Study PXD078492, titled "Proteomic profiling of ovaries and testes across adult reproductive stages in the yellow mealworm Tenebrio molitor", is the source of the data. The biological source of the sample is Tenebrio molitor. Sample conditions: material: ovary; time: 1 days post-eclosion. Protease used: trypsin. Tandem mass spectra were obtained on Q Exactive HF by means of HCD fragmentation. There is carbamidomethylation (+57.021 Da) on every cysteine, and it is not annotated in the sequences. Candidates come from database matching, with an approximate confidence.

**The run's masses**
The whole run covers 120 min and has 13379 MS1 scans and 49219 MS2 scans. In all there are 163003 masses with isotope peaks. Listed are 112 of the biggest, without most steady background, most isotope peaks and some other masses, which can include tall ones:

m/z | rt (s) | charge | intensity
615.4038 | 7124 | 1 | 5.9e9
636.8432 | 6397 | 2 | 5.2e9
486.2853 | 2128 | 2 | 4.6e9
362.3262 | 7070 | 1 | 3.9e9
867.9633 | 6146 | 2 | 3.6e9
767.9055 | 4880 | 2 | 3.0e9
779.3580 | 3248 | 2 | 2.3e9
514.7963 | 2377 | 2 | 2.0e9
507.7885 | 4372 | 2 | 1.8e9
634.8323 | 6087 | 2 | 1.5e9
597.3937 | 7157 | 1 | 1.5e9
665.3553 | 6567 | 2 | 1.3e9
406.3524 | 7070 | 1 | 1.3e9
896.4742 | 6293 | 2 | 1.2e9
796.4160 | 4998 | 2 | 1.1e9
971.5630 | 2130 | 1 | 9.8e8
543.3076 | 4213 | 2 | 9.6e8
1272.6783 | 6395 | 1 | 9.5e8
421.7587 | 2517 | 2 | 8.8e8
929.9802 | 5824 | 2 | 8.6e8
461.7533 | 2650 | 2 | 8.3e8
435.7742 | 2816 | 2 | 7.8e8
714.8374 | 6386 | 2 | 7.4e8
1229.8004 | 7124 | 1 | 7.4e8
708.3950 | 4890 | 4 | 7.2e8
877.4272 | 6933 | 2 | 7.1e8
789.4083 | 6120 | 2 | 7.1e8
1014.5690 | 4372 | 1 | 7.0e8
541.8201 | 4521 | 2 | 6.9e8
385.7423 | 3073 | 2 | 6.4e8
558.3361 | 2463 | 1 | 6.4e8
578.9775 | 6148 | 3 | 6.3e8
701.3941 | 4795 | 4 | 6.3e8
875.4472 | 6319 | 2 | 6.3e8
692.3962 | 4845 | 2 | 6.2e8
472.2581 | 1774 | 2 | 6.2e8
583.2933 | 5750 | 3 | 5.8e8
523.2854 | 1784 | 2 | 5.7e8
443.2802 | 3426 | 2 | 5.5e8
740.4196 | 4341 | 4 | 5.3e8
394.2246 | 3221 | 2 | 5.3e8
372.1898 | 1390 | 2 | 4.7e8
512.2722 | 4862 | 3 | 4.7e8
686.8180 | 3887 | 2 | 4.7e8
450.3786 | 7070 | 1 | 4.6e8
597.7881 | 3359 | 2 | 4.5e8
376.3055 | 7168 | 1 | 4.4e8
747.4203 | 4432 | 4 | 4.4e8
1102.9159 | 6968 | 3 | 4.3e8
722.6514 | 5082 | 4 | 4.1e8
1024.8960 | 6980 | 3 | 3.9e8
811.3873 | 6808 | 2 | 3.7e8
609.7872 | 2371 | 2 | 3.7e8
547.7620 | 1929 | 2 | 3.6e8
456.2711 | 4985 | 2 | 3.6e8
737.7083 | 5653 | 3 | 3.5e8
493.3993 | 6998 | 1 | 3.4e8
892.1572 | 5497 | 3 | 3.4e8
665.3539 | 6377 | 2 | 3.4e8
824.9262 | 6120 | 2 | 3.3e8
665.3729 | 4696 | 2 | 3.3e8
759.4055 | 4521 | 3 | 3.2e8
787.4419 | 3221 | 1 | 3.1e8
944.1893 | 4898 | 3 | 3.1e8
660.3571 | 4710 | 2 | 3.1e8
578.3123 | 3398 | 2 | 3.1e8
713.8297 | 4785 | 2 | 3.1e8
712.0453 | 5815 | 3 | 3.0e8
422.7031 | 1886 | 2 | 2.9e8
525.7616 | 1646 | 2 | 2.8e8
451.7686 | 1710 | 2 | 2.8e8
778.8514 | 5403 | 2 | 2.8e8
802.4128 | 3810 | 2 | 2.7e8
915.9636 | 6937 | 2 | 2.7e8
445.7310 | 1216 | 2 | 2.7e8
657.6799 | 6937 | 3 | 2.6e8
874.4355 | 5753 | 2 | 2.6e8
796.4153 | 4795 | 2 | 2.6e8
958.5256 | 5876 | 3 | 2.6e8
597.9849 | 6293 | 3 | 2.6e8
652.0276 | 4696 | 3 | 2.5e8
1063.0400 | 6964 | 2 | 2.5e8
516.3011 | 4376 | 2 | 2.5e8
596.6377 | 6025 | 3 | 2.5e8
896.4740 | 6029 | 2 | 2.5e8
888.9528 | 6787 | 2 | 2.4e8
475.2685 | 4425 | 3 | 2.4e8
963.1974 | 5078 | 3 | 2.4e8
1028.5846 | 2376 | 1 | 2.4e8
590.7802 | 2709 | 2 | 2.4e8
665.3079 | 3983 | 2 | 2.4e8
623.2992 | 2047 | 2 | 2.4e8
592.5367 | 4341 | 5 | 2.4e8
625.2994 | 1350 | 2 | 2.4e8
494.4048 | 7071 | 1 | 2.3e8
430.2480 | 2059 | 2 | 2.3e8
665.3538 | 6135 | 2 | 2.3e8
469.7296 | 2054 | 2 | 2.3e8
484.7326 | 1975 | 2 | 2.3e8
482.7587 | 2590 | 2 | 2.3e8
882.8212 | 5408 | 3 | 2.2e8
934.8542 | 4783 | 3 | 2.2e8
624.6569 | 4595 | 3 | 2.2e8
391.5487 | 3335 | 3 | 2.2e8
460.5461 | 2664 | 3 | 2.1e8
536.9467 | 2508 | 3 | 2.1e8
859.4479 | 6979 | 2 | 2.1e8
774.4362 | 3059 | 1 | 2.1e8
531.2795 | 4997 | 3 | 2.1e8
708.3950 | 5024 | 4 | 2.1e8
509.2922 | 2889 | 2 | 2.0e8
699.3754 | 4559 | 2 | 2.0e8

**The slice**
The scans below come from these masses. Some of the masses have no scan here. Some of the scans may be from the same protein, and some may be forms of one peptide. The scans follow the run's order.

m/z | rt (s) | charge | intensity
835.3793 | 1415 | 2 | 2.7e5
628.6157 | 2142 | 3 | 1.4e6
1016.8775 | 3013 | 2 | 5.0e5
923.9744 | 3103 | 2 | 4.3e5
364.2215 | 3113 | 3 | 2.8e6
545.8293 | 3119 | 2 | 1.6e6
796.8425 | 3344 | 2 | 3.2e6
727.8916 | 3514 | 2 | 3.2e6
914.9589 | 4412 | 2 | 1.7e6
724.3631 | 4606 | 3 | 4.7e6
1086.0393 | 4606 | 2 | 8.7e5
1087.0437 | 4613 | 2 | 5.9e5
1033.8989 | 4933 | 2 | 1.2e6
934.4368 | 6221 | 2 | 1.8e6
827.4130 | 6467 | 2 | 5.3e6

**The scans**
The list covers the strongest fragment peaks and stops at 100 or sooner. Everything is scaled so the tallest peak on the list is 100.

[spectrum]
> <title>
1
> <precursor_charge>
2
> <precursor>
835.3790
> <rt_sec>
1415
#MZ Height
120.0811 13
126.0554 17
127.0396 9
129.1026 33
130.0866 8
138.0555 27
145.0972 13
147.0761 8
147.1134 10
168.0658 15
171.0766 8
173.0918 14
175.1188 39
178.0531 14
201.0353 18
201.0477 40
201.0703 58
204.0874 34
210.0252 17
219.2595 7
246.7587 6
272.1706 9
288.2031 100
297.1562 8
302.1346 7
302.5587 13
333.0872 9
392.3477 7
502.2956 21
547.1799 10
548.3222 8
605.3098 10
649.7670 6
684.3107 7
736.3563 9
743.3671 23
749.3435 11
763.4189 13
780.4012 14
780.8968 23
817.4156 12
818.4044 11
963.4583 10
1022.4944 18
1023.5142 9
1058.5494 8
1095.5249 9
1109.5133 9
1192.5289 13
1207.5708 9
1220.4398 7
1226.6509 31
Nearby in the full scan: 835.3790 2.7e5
Ranked matches:
  TAECNACVNTCLKK isolated at M+1 [0.90]
Protein: Carboxylesterase type B domain-containing protein (GEV33_010938, A0A8J6LA60)
Labelled peaks:
- y1-H2O, 129.1026
- y1-NH3, 130.0866
- a2, 145.0972
- y1, 147.1134
- b2, 173.0918
- b3, 302.1346
- y4, 548.3222
- y11(2+), 684.3107
- y6, 763.4189
- y8, 1022.4944
- y10, 1207.5708

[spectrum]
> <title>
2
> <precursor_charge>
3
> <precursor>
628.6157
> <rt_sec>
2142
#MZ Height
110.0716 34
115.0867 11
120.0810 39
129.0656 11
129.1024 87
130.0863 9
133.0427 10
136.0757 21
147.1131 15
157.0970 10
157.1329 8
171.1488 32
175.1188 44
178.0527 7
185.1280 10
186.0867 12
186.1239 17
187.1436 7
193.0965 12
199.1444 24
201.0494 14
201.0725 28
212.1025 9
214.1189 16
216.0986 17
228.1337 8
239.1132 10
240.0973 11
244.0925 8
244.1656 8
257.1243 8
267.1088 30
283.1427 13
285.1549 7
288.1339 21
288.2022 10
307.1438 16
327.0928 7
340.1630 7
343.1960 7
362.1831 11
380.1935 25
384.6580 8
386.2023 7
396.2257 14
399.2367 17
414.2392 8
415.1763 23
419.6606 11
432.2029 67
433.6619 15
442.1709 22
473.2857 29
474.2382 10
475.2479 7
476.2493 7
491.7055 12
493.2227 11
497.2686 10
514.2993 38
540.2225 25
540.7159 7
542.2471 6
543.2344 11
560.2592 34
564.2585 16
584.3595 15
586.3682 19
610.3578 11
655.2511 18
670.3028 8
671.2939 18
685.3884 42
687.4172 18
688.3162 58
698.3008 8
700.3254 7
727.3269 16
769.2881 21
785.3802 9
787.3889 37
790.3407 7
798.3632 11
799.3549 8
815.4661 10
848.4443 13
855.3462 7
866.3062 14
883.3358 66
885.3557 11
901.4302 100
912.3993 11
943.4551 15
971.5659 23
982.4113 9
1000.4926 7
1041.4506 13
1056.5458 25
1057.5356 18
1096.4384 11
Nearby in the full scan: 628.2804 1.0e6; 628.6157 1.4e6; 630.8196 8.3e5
Ranked matches:
  HEICDNNVNVQQPCR isolated at M+1 [0.99]
Protein: Carboxylesterase type B domain-containing protein (GEV33_010938, A0A8J6LA60)
Labelled peaks:
- imm(H), 110.0716
- imm(C(cam)), 133.0427
- y1, 175.1188
- a2, 239.1132
- b2, 267.1088
- b3-H2O, 362.1831
- b3, 380.1935
- y3-NH3, 415.1763
- y3, 432.2029
- b7-NH3(2+), 433.6619
- b7(2+), 442.1709
- b8(2+), 491.7055
- b4, 540.2225
- y4-H2O, 542.2471
- y4-NH3, 543.2344
- y4, 560.2592
- b5, 655.2511
- y5-NH3, 671.2939
- y5, 688.3162
- b6, 769.2881
- y6, 787.3889
- a7, 855.3462
- b7-NH3, 866.3062
- b7, 883.3358
- y7, 901.4302
- b8, 982.4113
- y8, 1000.4926
- b9, 1096.4384

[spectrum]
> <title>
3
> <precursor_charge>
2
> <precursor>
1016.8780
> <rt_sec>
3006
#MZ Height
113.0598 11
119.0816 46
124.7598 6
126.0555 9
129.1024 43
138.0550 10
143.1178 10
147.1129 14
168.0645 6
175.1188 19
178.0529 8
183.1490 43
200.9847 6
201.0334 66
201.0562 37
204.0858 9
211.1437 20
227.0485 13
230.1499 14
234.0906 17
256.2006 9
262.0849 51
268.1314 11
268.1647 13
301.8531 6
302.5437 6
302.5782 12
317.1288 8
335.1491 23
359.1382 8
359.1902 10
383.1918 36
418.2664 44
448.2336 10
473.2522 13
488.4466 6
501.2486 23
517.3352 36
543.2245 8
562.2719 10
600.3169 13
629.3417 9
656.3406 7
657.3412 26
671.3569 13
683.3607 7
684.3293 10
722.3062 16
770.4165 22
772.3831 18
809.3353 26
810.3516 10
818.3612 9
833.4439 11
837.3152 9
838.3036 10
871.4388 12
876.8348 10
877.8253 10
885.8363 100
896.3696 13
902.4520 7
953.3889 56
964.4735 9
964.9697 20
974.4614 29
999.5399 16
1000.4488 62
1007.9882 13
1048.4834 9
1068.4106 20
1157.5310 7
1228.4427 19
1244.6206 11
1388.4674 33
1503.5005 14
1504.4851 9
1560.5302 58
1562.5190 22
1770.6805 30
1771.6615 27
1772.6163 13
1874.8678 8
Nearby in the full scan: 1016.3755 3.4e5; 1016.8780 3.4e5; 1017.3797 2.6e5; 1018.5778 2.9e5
Ranked matches:
  TCPLGDCCDGSSCNICR isolated at M+1 [0.99]
Protein: Carboxylesterase type B domain-containing protein (GEV33_010938, A0A8J6LA60)
Labelled peaks:
- y1, 175.1188
- a2, 234.0906
- b2, 262.0849
- internal-PLG, 268.1647
- y2, 335.1491
- b3, 359.1382
- internal-PLGD, 383.1918
- y3, 448.2336
- internal-PLGDC, 543.2245
- y4, 562.2719
- y5, 722.3062
- y6, 809.3353
- y14(2+), 837.3152
- y15-H2O(2+), 876.8348
- y15(2+), 885.8363
- y7, 896.3696
- y8, 953.3889
- y9, 1068.4106
- y10, 1228.4427
- y11, 1388.4674
- y12, 1503.5005
- y13, 1560.5302
- y15, 1770.6805

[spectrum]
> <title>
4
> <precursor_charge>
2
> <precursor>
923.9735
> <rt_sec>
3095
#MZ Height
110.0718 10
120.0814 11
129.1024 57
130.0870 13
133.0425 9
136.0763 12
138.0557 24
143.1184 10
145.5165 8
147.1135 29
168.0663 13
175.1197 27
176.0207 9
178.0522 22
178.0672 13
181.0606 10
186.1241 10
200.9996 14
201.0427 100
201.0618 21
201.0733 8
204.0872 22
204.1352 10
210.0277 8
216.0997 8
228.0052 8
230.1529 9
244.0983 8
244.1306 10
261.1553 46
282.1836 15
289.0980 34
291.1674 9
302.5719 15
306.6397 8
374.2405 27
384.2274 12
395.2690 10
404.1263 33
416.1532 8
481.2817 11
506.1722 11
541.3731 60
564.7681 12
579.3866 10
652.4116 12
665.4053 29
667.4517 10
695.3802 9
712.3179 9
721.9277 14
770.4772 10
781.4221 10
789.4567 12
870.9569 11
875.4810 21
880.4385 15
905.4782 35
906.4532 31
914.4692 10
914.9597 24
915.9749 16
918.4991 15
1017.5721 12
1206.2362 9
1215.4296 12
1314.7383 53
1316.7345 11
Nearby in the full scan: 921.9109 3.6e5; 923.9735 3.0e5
Ranked matches:
  CQDKPTVVESQSLIGGK isolated at M+1 [0.99]
Protein: Carboxylesterase type B domain-containing protein (GEV33_010938, A0A8J6LA60)
Labelled peaks:
- y1-H2O, 129.1024
- y1-NH3, 130.0870
- a1, 133.0425
- y1, 147.1135
- y2-H2O, 186.1241
- y2, 204.1352
- y3-NH3, 244.1306
- y3, 261.1553
- b2, 289.0980
- y4, 374.2405
- b3, 404.1263
- b6-H2O, 712.3179
- y14(2+), 721.9277
- y8, 789.4567
- precursor-H2O(2+), 914.4692
- precursor-NH3(2+), 914.9597
- y9, 918.4991
- y10, 1017.5721
- y13, 1314.7383

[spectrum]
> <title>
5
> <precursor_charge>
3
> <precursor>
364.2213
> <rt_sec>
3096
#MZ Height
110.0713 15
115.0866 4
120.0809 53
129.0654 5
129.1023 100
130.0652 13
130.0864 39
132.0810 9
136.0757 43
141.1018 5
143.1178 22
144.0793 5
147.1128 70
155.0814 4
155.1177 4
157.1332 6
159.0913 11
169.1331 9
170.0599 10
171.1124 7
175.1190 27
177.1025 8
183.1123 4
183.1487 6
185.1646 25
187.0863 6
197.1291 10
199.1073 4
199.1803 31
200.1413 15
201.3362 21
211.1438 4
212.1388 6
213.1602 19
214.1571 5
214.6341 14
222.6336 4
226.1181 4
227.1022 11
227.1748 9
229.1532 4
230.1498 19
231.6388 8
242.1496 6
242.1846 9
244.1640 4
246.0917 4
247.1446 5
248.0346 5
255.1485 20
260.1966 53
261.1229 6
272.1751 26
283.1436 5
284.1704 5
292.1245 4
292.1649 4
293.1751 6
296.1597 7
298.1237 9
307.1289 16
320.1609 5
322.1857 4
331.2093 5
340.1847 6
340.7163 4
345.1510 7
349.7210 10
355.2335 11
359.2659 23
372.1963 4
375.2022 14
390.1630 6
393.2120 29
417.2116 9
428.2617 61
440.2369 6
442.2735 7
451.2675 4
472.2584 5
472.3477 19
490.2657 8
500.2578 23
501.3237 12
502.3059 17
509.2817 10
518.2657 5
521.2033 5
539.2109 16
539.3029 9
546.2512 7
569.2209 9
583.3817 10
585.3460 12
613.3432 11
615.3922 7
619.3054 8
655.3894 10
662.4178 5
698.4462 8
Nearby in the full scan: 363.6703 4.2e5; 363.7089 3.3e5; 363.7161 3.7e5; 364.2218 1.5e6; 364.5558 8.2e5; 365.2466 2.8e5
Ranked matches:
  TKYPELVLK [0.99]
Protein: Dimethylargininase (GEV33_010323, A0A8J6LAV1)
Labelled peaks:
- y1-H2O, 129.1023
- y1-NH3, 130.0864
- imm(Y), 136.0757
- y1, 147.1128
- b2-H2O, 212.1388
- b2, 230.1498
- y2-H2O, 242.1846
- y2, 260.1966
- internal-PEL, 340.1847
- y6-H2O(2+), 340.7163
- y6(2+), 349.7210
- y3, 359.2659
- b3-H2O, 375.2022
- internal-YPE, 390.1630
- b3, 393.2120
- b4-H2O, 472.2584
- y4, 472.3477
- b4, 490.2657
- y5-H2O, 583.3817
- b5, 619.3054
- y6, 698.4462

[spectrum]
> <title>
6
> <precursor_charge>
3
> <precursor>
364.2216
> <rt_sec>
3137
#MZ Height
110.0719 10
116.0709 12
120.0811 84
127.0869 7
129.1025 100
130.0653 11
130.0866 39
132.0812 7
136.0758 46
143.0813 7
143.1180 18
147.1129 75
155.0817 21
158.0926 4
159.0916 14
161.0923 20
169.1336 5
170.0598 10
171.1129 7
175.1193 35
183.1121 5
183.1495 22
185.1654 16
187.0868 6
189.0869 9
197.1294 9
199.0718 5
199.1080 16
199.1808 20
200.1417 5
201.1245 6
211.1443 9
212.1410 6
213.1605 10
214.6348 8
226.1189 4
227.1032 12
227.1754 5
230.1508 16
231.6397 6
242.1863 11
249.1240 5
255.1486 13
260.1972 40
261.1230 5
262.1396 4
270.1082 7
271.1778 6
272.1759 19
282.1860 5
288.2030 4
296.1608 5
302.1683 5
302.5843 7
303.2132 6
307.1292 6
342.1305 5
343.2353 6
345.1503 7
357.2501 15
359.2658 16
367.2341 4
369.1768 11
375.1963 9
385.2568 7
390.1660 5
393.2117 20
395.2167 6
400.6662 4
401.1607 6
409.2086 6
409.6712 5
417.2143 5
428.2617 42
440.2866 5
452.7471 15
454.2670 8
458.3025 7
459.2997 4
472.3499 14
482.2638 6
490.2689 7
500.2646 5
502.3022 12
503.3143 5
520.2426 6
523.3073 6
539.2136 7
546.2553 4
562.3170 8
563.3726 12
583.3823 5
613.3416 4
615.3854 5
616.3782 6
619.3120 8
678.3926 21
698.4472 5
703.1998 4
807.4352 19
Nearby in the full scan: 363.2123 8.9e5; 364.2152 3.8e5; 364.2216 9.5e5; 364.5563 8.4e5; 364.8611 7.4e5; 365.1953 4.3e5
Same precursor as scan 5. Recurring here: that scan's b3, b4, b5, y1, y2, y3, y4 and y6.
Ranked matches:
  TKYPELVLK [0.99]
Protein: Dimethylargininase (GEV33_010323, A0A8J6LAV1)
Labelled peaks:
- y1-H2O, 129.1025
- y1-NH3, 130.0866
- imm(Y), 136.0758
- y1, 147.1129
- b2-H2O, 212.1410
- b2, 230.1508
- y2-H2O, 242.1863
- y2, 260.1972
- y3, 359.2658
- internal-YPE, 390.1660
- b3, 393.2117
- y4, 472.3499
- b4, 490.2689
- y5-H2O, 583.3823
- b5, 619.3120
- y6, 698.4472

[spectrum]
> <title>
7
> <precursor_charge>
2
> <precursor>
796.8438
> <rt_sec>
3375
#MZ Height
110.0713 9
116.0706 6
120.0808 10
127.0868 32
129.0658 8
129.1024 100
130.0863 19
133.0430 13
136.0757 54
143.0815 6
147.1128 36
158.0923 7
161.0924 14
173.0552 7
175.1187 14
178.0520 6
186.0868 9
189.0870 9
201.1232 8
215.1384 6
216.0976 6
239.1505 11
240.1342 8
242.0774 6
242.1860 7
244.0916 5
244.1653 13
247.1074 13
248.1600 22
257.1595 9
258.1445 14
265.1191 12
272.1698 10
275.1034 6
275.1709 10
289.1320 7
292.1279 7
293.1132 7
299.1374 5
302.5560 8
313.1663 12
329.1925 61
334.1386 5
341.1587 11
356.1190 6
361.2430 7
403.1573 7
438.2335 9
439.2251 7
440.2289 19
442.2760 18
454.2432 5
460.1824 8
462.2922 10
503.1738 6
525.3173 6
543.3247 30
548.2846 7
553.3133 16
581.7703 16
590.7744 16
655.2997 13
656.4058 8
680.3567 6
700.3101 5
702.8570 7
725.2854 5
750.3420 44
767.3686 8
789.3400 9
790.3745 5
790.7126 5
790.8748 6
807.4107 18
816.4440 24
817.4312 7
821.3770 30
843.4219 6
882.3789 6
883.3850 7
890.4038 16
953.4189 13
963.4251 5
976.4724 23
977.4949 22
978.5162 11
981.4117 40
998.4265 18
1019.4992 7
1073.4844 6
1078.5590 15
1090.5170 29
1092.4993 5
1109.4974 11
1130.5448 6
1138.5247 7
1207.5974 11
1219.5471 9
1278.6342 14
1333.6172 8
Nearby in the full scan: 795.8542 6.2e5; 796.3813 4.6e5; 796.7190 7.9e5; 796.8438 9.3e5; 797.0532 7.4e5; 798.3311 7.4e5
Ranked matches:
  DGSNENCCLTIGPR [0.99]
Protein: Carboxylesterase type B domain-containing protein (GEV33_010938, A0A8J6LA60)
Labelled peaks:
- imm(C(cam)), 133.0430
- y1-NH3, 158.0923
- b2, 173.0552
- y1, 175.1187
- b3-H2O, 242.0774
- y2, 272.1698
- y3, 329.1925
- b4-H2O, 356.1190
- y4, 442.2760
- b5, 503.1738
- y5-H2O, 525.3173
- y5, 543.3247
- y6, 656.4058
- y7, 816.4440
- y8, 976.4724
- y9-NH3, 1073.4844
- y9, 1090.5170
- y10, 1219.5471
- y11, 1333.6172
Probably co-isolated: VREYSDACKAETGISEETLTK (3+), giving y1 147.1128, y2 248.1600, y3 361.2430, y4 462.2922, b4 548.2846, b6 750.3420, y7 807.4107, b7 821.3770, b8 981.4117, y10 1078.5590, b9 1109.4974, y11 1207.5974, y12 1278.6342

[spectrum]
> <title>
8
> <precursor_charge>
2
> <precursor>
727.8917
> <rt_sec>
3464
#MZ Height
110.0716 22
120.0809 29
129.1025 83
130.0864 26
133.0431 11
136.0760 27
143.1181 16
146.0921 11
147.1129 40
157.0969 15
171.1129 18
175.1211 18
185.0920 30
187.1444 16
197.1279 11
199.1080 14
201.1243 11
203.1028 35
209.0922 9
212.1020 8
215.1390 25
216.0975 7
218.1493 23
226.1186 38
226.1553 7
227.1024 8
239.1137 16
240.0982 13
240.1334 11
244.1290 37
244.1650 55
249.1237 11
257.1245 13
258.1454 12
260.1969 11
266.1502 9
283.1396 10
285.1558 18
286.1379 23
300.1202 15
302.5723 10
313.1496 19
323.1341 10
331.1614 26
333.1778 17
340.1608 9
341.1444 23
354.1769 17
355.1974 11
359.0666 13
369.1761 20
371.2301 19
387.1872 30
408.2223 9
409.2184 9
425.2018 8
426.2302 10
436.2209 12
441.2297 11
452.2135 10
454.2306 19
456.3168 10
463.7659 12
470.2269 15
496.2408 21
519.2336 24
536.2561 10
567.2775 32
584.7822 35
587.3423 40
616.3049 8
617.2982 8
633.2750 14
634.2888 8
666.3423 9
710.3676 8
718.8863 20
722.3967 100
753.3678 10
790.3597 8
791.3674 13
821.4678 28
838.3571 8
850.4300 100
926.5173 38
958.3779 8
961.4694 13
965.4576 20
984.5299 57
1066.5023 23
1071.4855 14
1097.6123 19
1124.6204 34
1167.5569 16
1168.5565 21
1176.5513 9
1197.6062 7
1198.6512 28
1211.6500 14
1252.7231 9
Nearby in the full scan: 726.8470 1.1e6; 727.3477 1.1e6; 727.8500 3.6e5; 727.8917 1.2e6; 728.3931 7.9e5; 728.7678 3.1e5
Ranked matches:
  QQTIYVPQPQPR [0.99]
Protein: Carboxylesterase type B domain-containing protein (GEV33_010938, A0A8J6LA60)
Labelled peaks:
- imm(Y), 136.0760
- y1, 175.1211
- b2-H2O, 239.1137
- b2-NH3, 240.0982
- b2, 257.1245
- b3-H2O, 340.1608
- b3-NH3, 341.1444
- internal-QPQ, 354.1769
- b4-NH3, 454.2306
- b5-H2O, 616.3049
- b5-NH3, 617.2982
- precursor-H2O(2+), 718.8863
- y6, 722.3967
- y7, 821.4678
- y8, 984.5299
- y9, 1097.6123
- y10, 1198.6512
Probably co-isolated: GDITTDPSVAYDAK (2+), giving y1 147.1129, y2 218.1493, y3 333.1778, b4 387.1872, y4 496.2408, y5 567.2775, y8 850.4300, y9 965.4576, y10 1066.5023, y11 1167.5569

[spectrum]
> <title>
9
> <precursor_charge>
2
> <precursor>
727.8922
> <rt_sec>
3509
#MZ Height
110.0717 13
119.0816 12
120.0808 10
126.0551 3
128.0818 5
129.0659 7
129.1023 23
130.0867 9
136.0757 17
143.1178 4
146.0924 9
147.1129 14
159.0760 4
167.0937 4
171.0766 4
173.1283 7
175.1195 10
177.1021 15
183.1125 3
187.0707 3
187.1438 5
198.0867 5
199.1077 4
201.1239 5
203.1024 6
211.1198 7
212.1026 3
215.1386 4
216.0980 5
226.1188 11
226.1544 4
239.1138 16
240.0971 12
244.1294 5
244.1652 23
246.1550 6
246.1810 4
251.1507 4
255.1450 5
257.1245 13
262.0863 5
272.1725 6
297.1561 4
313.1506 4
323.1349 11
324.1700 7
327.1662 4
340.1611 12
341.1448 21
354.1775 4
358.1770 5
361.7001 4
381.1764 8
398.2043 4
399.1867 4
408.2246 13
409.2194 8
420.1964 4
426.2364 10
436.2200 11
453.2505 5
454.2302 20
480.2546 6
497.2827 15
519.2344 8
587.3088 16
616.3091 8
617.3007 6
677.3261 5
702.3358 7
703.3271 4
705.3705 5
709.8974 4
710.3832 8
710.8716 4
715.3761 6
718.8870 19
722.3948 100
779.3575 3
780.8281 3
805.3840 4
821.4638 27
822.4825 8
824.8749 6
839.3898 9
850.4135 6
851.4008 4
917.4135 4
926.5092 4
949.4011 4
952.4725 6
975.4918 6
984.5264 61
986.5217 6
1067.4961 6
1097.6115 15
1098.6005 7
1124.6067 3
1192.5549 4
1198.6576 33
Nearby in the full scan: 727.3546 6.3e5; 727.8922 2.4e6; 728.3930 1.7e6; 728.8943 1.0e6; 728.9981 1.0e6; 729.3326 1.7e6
The same precursor as scan 8. Shared peaks include that scan's b2, y1, y6, y7, y8, y9 and y10.
Ranked matches:
  QQTIYVPQPQPR [0.99]
Protein: Carboxylesterase type B domain-containing protein (GEV33_010938, A0A8J6LA60)
Labelled peaks:
- imm(Y), 136.0757
- y1, 175.1195
- internal-TI-CO, 187.1438
- internal-TI, 215.1386
- internal-PQ, 226.1188
- b2-H2O, 239.1138
- b2-NH3, 240.0971
- y2-NH3, 255.1450
- b2, 257.1245
- y2, 272.1725
- b3-H2O, 340.1611
- b3-NH3, 341.1448
- internal-QPQ, 354.1775
- y6(2+), 361.7001
- b4-H2O, 453.2505
- b4-NH3, 454.2302
- y4-NH3, 480.2546
- y4, 497.2827
- b5-H2O, 616.3091
- y6-NH3, 705.3705
- b6-H2O, 715.3761
- precursor-H2O(2+), 718.8870
- y6, 722.3948
- y7, 821.4638
- y8, 984.5264
- y9, 1097.6115
- y10, 1198.6576

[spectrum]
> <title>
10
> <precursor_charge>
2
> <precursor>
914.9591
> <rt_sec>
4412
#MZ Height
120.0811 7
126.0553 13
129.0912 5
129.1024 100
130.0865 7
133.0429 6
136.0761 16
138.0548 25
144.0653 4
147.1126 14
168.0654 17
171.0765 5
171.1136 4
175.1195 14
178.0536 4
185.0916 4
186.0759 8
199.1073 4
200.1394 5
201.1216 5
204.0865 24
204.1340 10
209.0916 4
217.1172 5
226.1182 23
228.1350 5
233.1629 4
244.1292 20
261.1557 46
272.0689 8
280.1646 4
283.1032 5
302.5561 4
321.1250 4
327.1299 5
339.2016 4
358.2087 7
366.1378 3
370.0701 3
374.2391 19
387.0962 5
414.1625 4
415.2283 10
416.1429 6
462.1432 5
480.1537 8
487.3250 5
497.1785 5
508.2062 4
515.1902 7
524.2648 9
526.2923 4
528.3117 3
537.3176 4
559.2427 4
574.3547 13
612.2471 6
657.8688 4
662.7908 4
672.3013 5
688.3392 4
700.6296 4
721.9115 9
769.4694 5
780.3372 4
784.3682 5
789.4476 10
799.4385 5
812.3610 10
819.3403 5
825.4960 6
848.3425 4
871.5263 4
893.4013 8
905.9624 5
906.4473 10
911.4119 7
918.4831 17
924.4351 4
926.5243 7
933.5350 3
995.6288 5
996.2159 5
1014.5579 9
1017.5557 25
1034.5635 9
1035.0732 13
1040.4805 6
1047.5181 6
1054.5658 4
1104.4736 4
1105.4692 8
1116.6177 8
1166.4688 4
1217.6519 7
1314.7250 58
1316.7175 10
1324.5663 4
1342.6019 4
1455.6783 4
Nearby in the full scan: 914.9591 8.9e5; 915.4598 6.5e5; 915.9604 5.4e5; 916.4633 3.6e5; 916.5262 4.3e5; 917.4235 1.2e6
Ranked matches:
  CQ[Ammonia-loss]DKPTVVESQSLIGGK [0.75]
Protein: Carboxylesterase type B domain-containing protein (GEV33_010938, A0A8J6LA60), if the peptide is right
Labelled peaks:
- y1-H2O, 129.1024
- y1-NH3, 130.0865
- a1, 133.0429
- y1, 147.1126
- internal-IG, 171.1136
- internal-PT, 199.1073
- internal-TV, 201.1216
- y2, 204.1340
- internal-IGG, 228.1350
- y3-NH3, 244.1292
- y3, 261.1557
- b2, 272.0689
- b3-NH3, 370.0701
- y4, 374.2391
- b3, 387.0962
- y5, 487.3250
- b4-H2O, 497.1785
- b4, 515.1902
- y6, 574.3547
- b5, 612.2471
- y13(2+), 657.8688
- b12-H2O(2+), 662.7908
- y14(2+), 721.9115
- a7, 784.3682
- y8, 789.4476
- b7, 812.3610
- precursor-H2O(2+), 905.9624
- precursor-NH3(2+), 906.4473
- y9, 918.4831
- y10, 1017.5557
- b9, 1040.4805
- y11, 1116.6177
- y13, 1314.7250
- b12-H2O, 1324.5663
- b12, 1342.6019
- b13, 1455.6783

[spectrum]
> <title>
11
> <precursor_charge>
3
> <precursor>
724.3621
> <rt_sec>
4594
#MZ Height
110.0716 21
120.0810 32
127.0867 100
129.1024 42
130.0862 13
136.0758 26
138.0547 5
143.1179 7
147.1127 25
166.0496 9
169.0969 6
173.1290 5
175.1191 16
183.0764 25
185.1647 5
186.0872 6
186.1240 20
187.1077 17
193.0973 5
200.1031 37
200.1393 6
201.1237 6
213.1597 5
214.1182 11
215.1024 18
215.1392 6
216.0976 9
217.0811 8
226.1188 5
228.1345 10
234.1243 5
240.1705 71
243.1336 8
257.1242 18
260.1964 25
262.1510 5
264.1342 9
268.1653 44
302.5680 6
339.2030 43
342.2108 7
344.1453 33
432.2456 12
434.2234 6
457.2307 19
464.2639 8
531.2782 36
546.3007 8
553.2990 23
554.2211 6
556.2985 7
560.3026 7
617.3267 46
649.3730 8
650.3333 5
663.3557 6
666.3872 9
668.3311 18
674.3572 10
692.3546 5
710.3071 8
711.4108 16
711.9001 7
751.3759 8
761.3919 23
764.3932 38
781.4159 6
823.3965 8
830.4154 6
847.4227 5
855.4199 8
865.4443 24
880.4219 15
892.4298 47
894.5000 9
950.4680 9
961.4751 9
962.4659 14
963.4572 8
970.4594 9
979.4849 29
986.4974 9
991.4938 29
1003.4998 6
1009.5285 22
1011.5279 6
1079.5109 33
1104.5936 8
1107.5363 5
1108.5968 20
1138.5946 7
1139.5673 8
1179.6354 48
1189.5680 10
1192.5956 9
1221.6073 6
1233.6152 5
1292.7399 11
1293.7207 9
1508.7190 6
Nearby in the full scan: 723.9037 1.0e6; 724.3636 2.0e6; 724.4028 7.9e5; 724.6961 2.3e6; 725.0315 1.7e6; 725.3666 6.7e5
Ranked matches:
  AQGIGVHSAEEINTFGQGDLK [0.99]
Protein: Dimethylargininase (GEV33_010323, A0A8J6LAV1)
Labelled peaks:
- imm(H), 110.0716
- imm(F), 120.0810
- y1-H2O, 129.1024
- y1-NH3, 130.0862
- y1, 147.1127
- b2-NH3, 183.0764
- b2, 200.1031
- internal-GIG, 228.1345
- b3, 257.1242
- y2, 260.1964
- y4, 432.2456
- y5, 560.3026
- y6, 617.3267
- b7, 663.3557
- y7, 764.3932
- y15(2+), 823.3965
- y8-H2O, 847.4227
- y8, 865.4443
- y17-H2O(2+), 892.4298
- b10, 950.4680
- y9-H2O, 961.4751
- y9-NH3, 962.4659
- y9, 979.4849
- y19(2+), 986.4974
- b11, 1079.5109
- b12, 1192.5956
- y11, 1221.6073
- y14, 1508.7190

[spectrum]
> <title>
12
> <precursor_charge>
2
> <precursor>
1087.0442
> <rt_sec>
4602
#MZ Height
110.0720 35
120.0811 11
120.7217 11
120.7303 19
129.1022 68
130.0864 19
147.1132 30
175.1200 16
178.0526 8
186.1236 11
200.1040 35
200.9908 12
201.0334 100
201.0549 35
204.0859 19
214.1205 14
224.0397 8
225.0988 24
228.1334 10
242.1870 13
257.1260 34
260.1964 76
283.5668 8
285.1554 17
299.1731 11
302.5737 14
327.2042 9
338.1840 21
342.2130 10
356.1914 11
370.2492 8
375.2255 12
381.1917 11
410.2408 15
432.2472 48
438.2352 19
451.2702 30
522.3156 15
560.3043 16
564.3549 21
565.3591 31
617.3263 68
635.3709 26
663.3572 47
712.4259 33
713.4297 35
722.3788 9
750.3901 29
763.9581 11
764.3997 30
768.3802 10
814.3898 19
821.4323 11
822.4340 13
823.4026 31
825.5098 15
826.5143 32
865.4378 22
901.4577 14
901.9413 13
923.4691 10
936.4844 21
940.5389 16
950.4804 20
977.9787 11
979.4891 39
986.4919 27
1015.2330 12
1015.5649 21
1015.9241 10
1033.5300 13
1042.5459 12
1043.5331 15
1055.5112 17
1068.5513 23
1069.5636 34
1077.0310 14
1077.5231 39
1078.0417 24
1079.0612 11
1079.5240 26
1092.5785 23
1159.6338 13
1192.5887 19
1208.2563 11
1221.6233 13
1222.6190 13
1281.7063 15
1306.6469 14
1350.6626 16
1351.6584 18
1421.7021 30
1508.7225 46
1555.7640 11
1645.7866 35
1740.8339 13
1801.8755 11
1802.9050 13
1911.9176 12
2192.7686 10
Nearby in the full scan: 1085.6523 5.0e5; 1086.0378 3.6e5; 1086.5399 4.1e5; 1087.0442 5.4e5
Ranked matches:
  AQGIGVHSAEEINTFGQGDLK isolated at M+2 [0.99]
Protein: Dimethylargininase (GEV33_010323, A0A8J6LAV1)
Labelled peaks:
- imm(H), 110.0720
- imm(F), 120.0811
- y1-H2O, 129.1022
- y1-NH3, 130.0864
- y1, 147.1132
- b2, 200.1040
- internal-HS, 225.0988
- internal-IN, 228.1334
- y2-H2O, 242.1870
- b3, 257.1260
- y2, 260.1964
- internal-QGI, 299.1731
- internal-GIGV, 327.2042
- internal-QGIG, 356.1914
- y3, 375.2255
- internal-GVHS, 381.1917
- y4, 432.2472
- y5, 560.3043
- y6, 617.3263
- b7, 663.3572
- b8, 750.3901
- y7, 764.3997
- y15-H2O(2+), 814.3898
- b9, 821.4323
- b9 M+1, 822.4340
- y15(2+), 823.4026
- y8, 865.4378
- b10, 950.4804
- y19-NH3(2+), 977.9787
- y9, 979.4891
- y19(2+), 986.4919
- precursor-H2O(2+), 1077.0310
- precursor-NH3(2+), 1077.5231
- b11, 1079.5240
- y10, 1092.5785
- b12, 1192.5887
- y11, 1221.6233
- y11 M+1, 1222.6190
- b13, 1306.6469
- y12, 1350.6626
- y12 M+1, 1351.6584
- y13, 1421.7021
- y14, 1508.7225
- y15, 1645.7866
- y17, 1801.8755
- b19, 1911.9176

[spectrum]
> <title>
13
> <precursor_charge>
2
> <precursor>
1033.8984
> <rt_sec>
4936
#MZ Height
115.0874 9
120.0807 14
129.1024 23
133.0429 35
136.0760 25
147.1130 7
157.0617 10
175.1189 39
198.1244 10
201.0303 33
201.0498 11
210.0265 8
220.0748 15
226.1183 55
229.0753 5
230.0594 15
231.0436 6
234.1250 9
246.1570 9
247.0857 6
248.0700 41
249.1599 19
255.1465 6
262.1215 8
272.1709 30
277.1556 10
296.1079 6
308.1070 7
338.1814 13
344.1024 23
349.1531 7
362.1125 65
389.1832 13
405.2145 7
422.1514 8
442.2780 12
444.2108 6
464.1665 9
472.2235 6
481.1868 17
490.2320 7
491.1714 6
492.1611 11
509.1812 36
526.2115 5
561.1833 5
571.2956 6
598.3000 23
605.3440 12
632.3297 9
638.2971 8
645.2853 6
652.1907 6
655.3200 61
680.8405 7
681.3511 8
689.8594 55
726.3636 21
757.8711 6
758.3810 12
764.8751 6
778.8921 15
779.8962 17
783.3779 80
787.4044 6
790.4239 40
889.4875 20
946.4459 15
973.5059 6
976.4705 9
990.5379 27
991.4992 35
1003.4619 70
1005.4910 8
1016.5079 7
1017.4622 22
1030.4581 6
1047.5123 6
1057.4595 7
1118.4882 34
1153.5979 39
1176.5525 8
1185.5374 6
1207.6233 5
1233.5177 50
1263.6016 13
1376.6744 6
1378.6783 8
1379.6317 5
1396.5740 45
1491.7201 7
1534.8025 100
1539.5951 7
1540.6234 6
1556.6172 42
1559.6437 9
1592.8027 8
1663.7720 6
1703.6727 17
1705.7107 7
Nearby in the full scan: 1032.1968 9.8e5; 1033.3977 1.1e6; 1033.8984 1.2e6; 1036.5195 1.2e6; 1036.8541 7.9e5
Ranked matches:
  CSNFCYDDGYGAGPYYR isolated at M+2 [0.99]
Protein: Carboxylesterase type B domain-containing protein (GEV33_010938, A0A8J6LA60)
Labelled peaks:
- imm(F), 120.0807
- a1, 133.0429
- imm(Y), 136.0760
- y1, 175.1189
- a2, 220.0748
- internal-AGP, 226.1183
- b2-H2O, 230.0594
- b2, 248.0700
- internal-FC, 308.1070
- y2, 338.1814
- b3-H2O, 344.1024
- internal-SNF, 349.1531
- b3, 362.1125
- internal-AGPY, 389.1832
- internal-NFC, 422.1514
- a4, 481.1868
- b4-H2O, 491.1714
- b4, 509.1812
- y4, 598.3000
- y5-NH3, 638.2971
- b5-NH3, 652.1907
- y5, 655.3200
- y6, 726.3636
- y7, 783.3779
- y8, 946.4459
- y9, 1003.4619
- y10, 1118.4882
- y11, 1233.5177
- y12, 1396.5740
- y13-NH3, 1539.5951
- y13, 1556.6172
- y14, 1703.6727

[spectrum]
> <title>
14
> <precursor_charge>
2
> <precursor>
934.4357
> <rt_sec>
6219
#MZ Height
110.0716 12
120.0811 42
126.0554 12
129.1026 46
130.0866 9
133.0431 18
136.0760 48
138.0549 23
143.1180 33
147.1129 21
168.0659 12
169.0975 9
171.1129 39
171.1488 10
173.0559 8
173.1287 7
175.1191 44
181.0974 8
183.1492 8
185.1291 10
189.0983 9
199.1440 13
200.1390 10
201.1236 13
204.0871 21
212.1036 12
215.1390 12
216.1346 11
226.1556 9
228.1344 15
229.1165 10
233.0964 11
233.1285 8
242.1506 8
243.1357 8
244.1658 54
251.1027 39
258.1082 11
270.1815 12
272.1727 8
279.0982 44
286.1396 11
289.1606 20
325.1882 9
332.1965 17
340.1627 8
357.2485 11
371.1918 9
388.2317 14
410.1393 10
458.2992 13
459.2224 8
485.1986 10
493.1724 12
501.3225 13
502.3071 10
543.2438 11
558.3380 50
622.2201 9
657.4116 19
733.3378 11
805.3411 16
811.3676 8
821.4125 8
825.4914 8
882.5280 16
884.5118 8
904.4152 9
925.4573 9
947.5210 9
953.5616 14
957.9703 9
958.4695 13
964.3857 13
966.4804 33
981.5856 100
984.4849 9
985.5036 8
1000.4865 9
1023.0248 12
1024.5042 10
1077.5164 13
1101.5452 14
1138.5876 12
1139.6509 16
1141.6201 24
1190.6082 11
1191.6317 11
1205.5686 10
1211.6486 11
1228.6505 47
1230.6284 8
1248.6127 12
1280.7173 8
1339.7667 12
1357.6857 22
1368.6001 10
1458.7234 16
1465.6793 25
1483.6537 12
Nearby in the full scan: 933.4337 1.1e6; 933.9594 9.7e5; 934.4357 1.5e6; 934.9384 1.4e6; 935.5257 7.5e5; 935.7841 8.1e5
Ranked matches:
  DYMTESCPNLVGLVNR [0.99]
Protein: Dimethylargininase (GEV33_010323, A0A8J6LAV1)
Labelled peaks:
- imm(C(cam)), 133.0431
- imm(Y), 136.0760
- y1, 175.1191
- a2, 251.1027
- internal-LVG, 270.1815
- b2, 279.0982
- y2, 289.1606
- internal-PNL, 325.1882
- y3, 388.2317
- b3, 410.1393
- b4-H2O, 493.1724
- y4, 501.3225
- y5, 558.3380
- b5-H2O, 622.2201
- y6, 657.4116
- y9, 981.5856
- y10, 1141.6201
- y11, 1228.6505
- y12, 1357.6857

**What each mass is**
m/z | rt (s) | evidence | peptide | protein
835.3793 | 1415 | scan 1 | TAECNACVNTCLKK isolated at M+1 | Carboxylesterase type B domain-containing protein (A0A8J6LA60)
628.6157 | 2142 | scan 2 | HEICDNNVNVQQPCR isolated at M+1 | Carboxylesterase type B domain-containing protein (A0A8J6LA60)
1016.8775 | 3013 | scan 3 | TCPLGDCCDGSSCNICR isolated at M+1 | Carboxylesterase type B domain-containing protein (A0A8J6LA60)
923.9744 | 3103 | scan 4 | CQDKPTVVESQSLIGGK isolated at M+1 | Carboxylesterase type B domain-containing protein (A0A8J6LA60)
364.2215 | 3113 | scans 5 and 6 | TKYPELVLK | Dimethylargininase (A0A8J6LAV1)
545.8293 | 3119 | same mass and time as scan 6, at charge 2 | TKYPELVLK | Dimethylargininase (A0A8J6LAV1)
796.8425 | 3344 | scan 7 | DGSNENCCLTIGPR | Carboxylesterase type B domain-containing protein (A0A8J6LA60)
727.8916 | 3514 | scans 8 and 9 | QQTIYVPQPQPR | Carboxylesterase type B domain-containing protein (A0A8J6LA60)
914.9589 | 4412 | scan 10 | CQ[Ammonia-loss]DKPTVVESQSLIGGK (uncertain) | Carboxylesterase type B domain-containing protein (A0A8J6LA60), if the peptide is right
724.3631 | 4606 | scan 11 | AQGIGVHSAEEINTFGQGDLK | Dimethylargininase (A0A8J6LAV1)
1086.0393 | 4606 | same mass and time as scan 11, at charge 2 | AQGIGVHSAEEINTFGQGDLK | Dimethylargininase (A0A8J6LAV1)
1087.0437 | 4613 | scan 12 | AQGIGVHSAEEINTFGQGDLK isolated at M+2 | Dimethylargininase (A0A8J6LAV1)
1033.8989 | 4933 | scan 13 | CSNFCYDDGYGAGPYYR isolated at M+2 | Carboxylesterase type B domain-containing protein (A0A8J6LA60)
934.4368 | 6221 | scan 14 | DYMTESCPNLVGLVNR | Dimethylargininase (A0A8J6LAV1)
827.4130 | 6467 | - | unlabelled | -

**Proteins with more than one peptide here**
- Scans 1, 2, 3, 4, 7, 8, 9 and 13: 7 peptides of Carboxylesterase type B domain-containing protein (GEV33_010938, A0A8J6LA60). These scans cover residues 1107-1123, 1176-1189, 1224-1250, 1286-1302, 1456-1472 and 1479-1492 of its 1866 residues. Scan 10 may belong here too.
- Scans 5, 6, 11, 12 and 14: 3 peptides of Dimethylargininase (GEV33_010323, A0A8J6LAV1). These scans cover residues 741-749, 786-806 and 850-865 of its 1263 residues.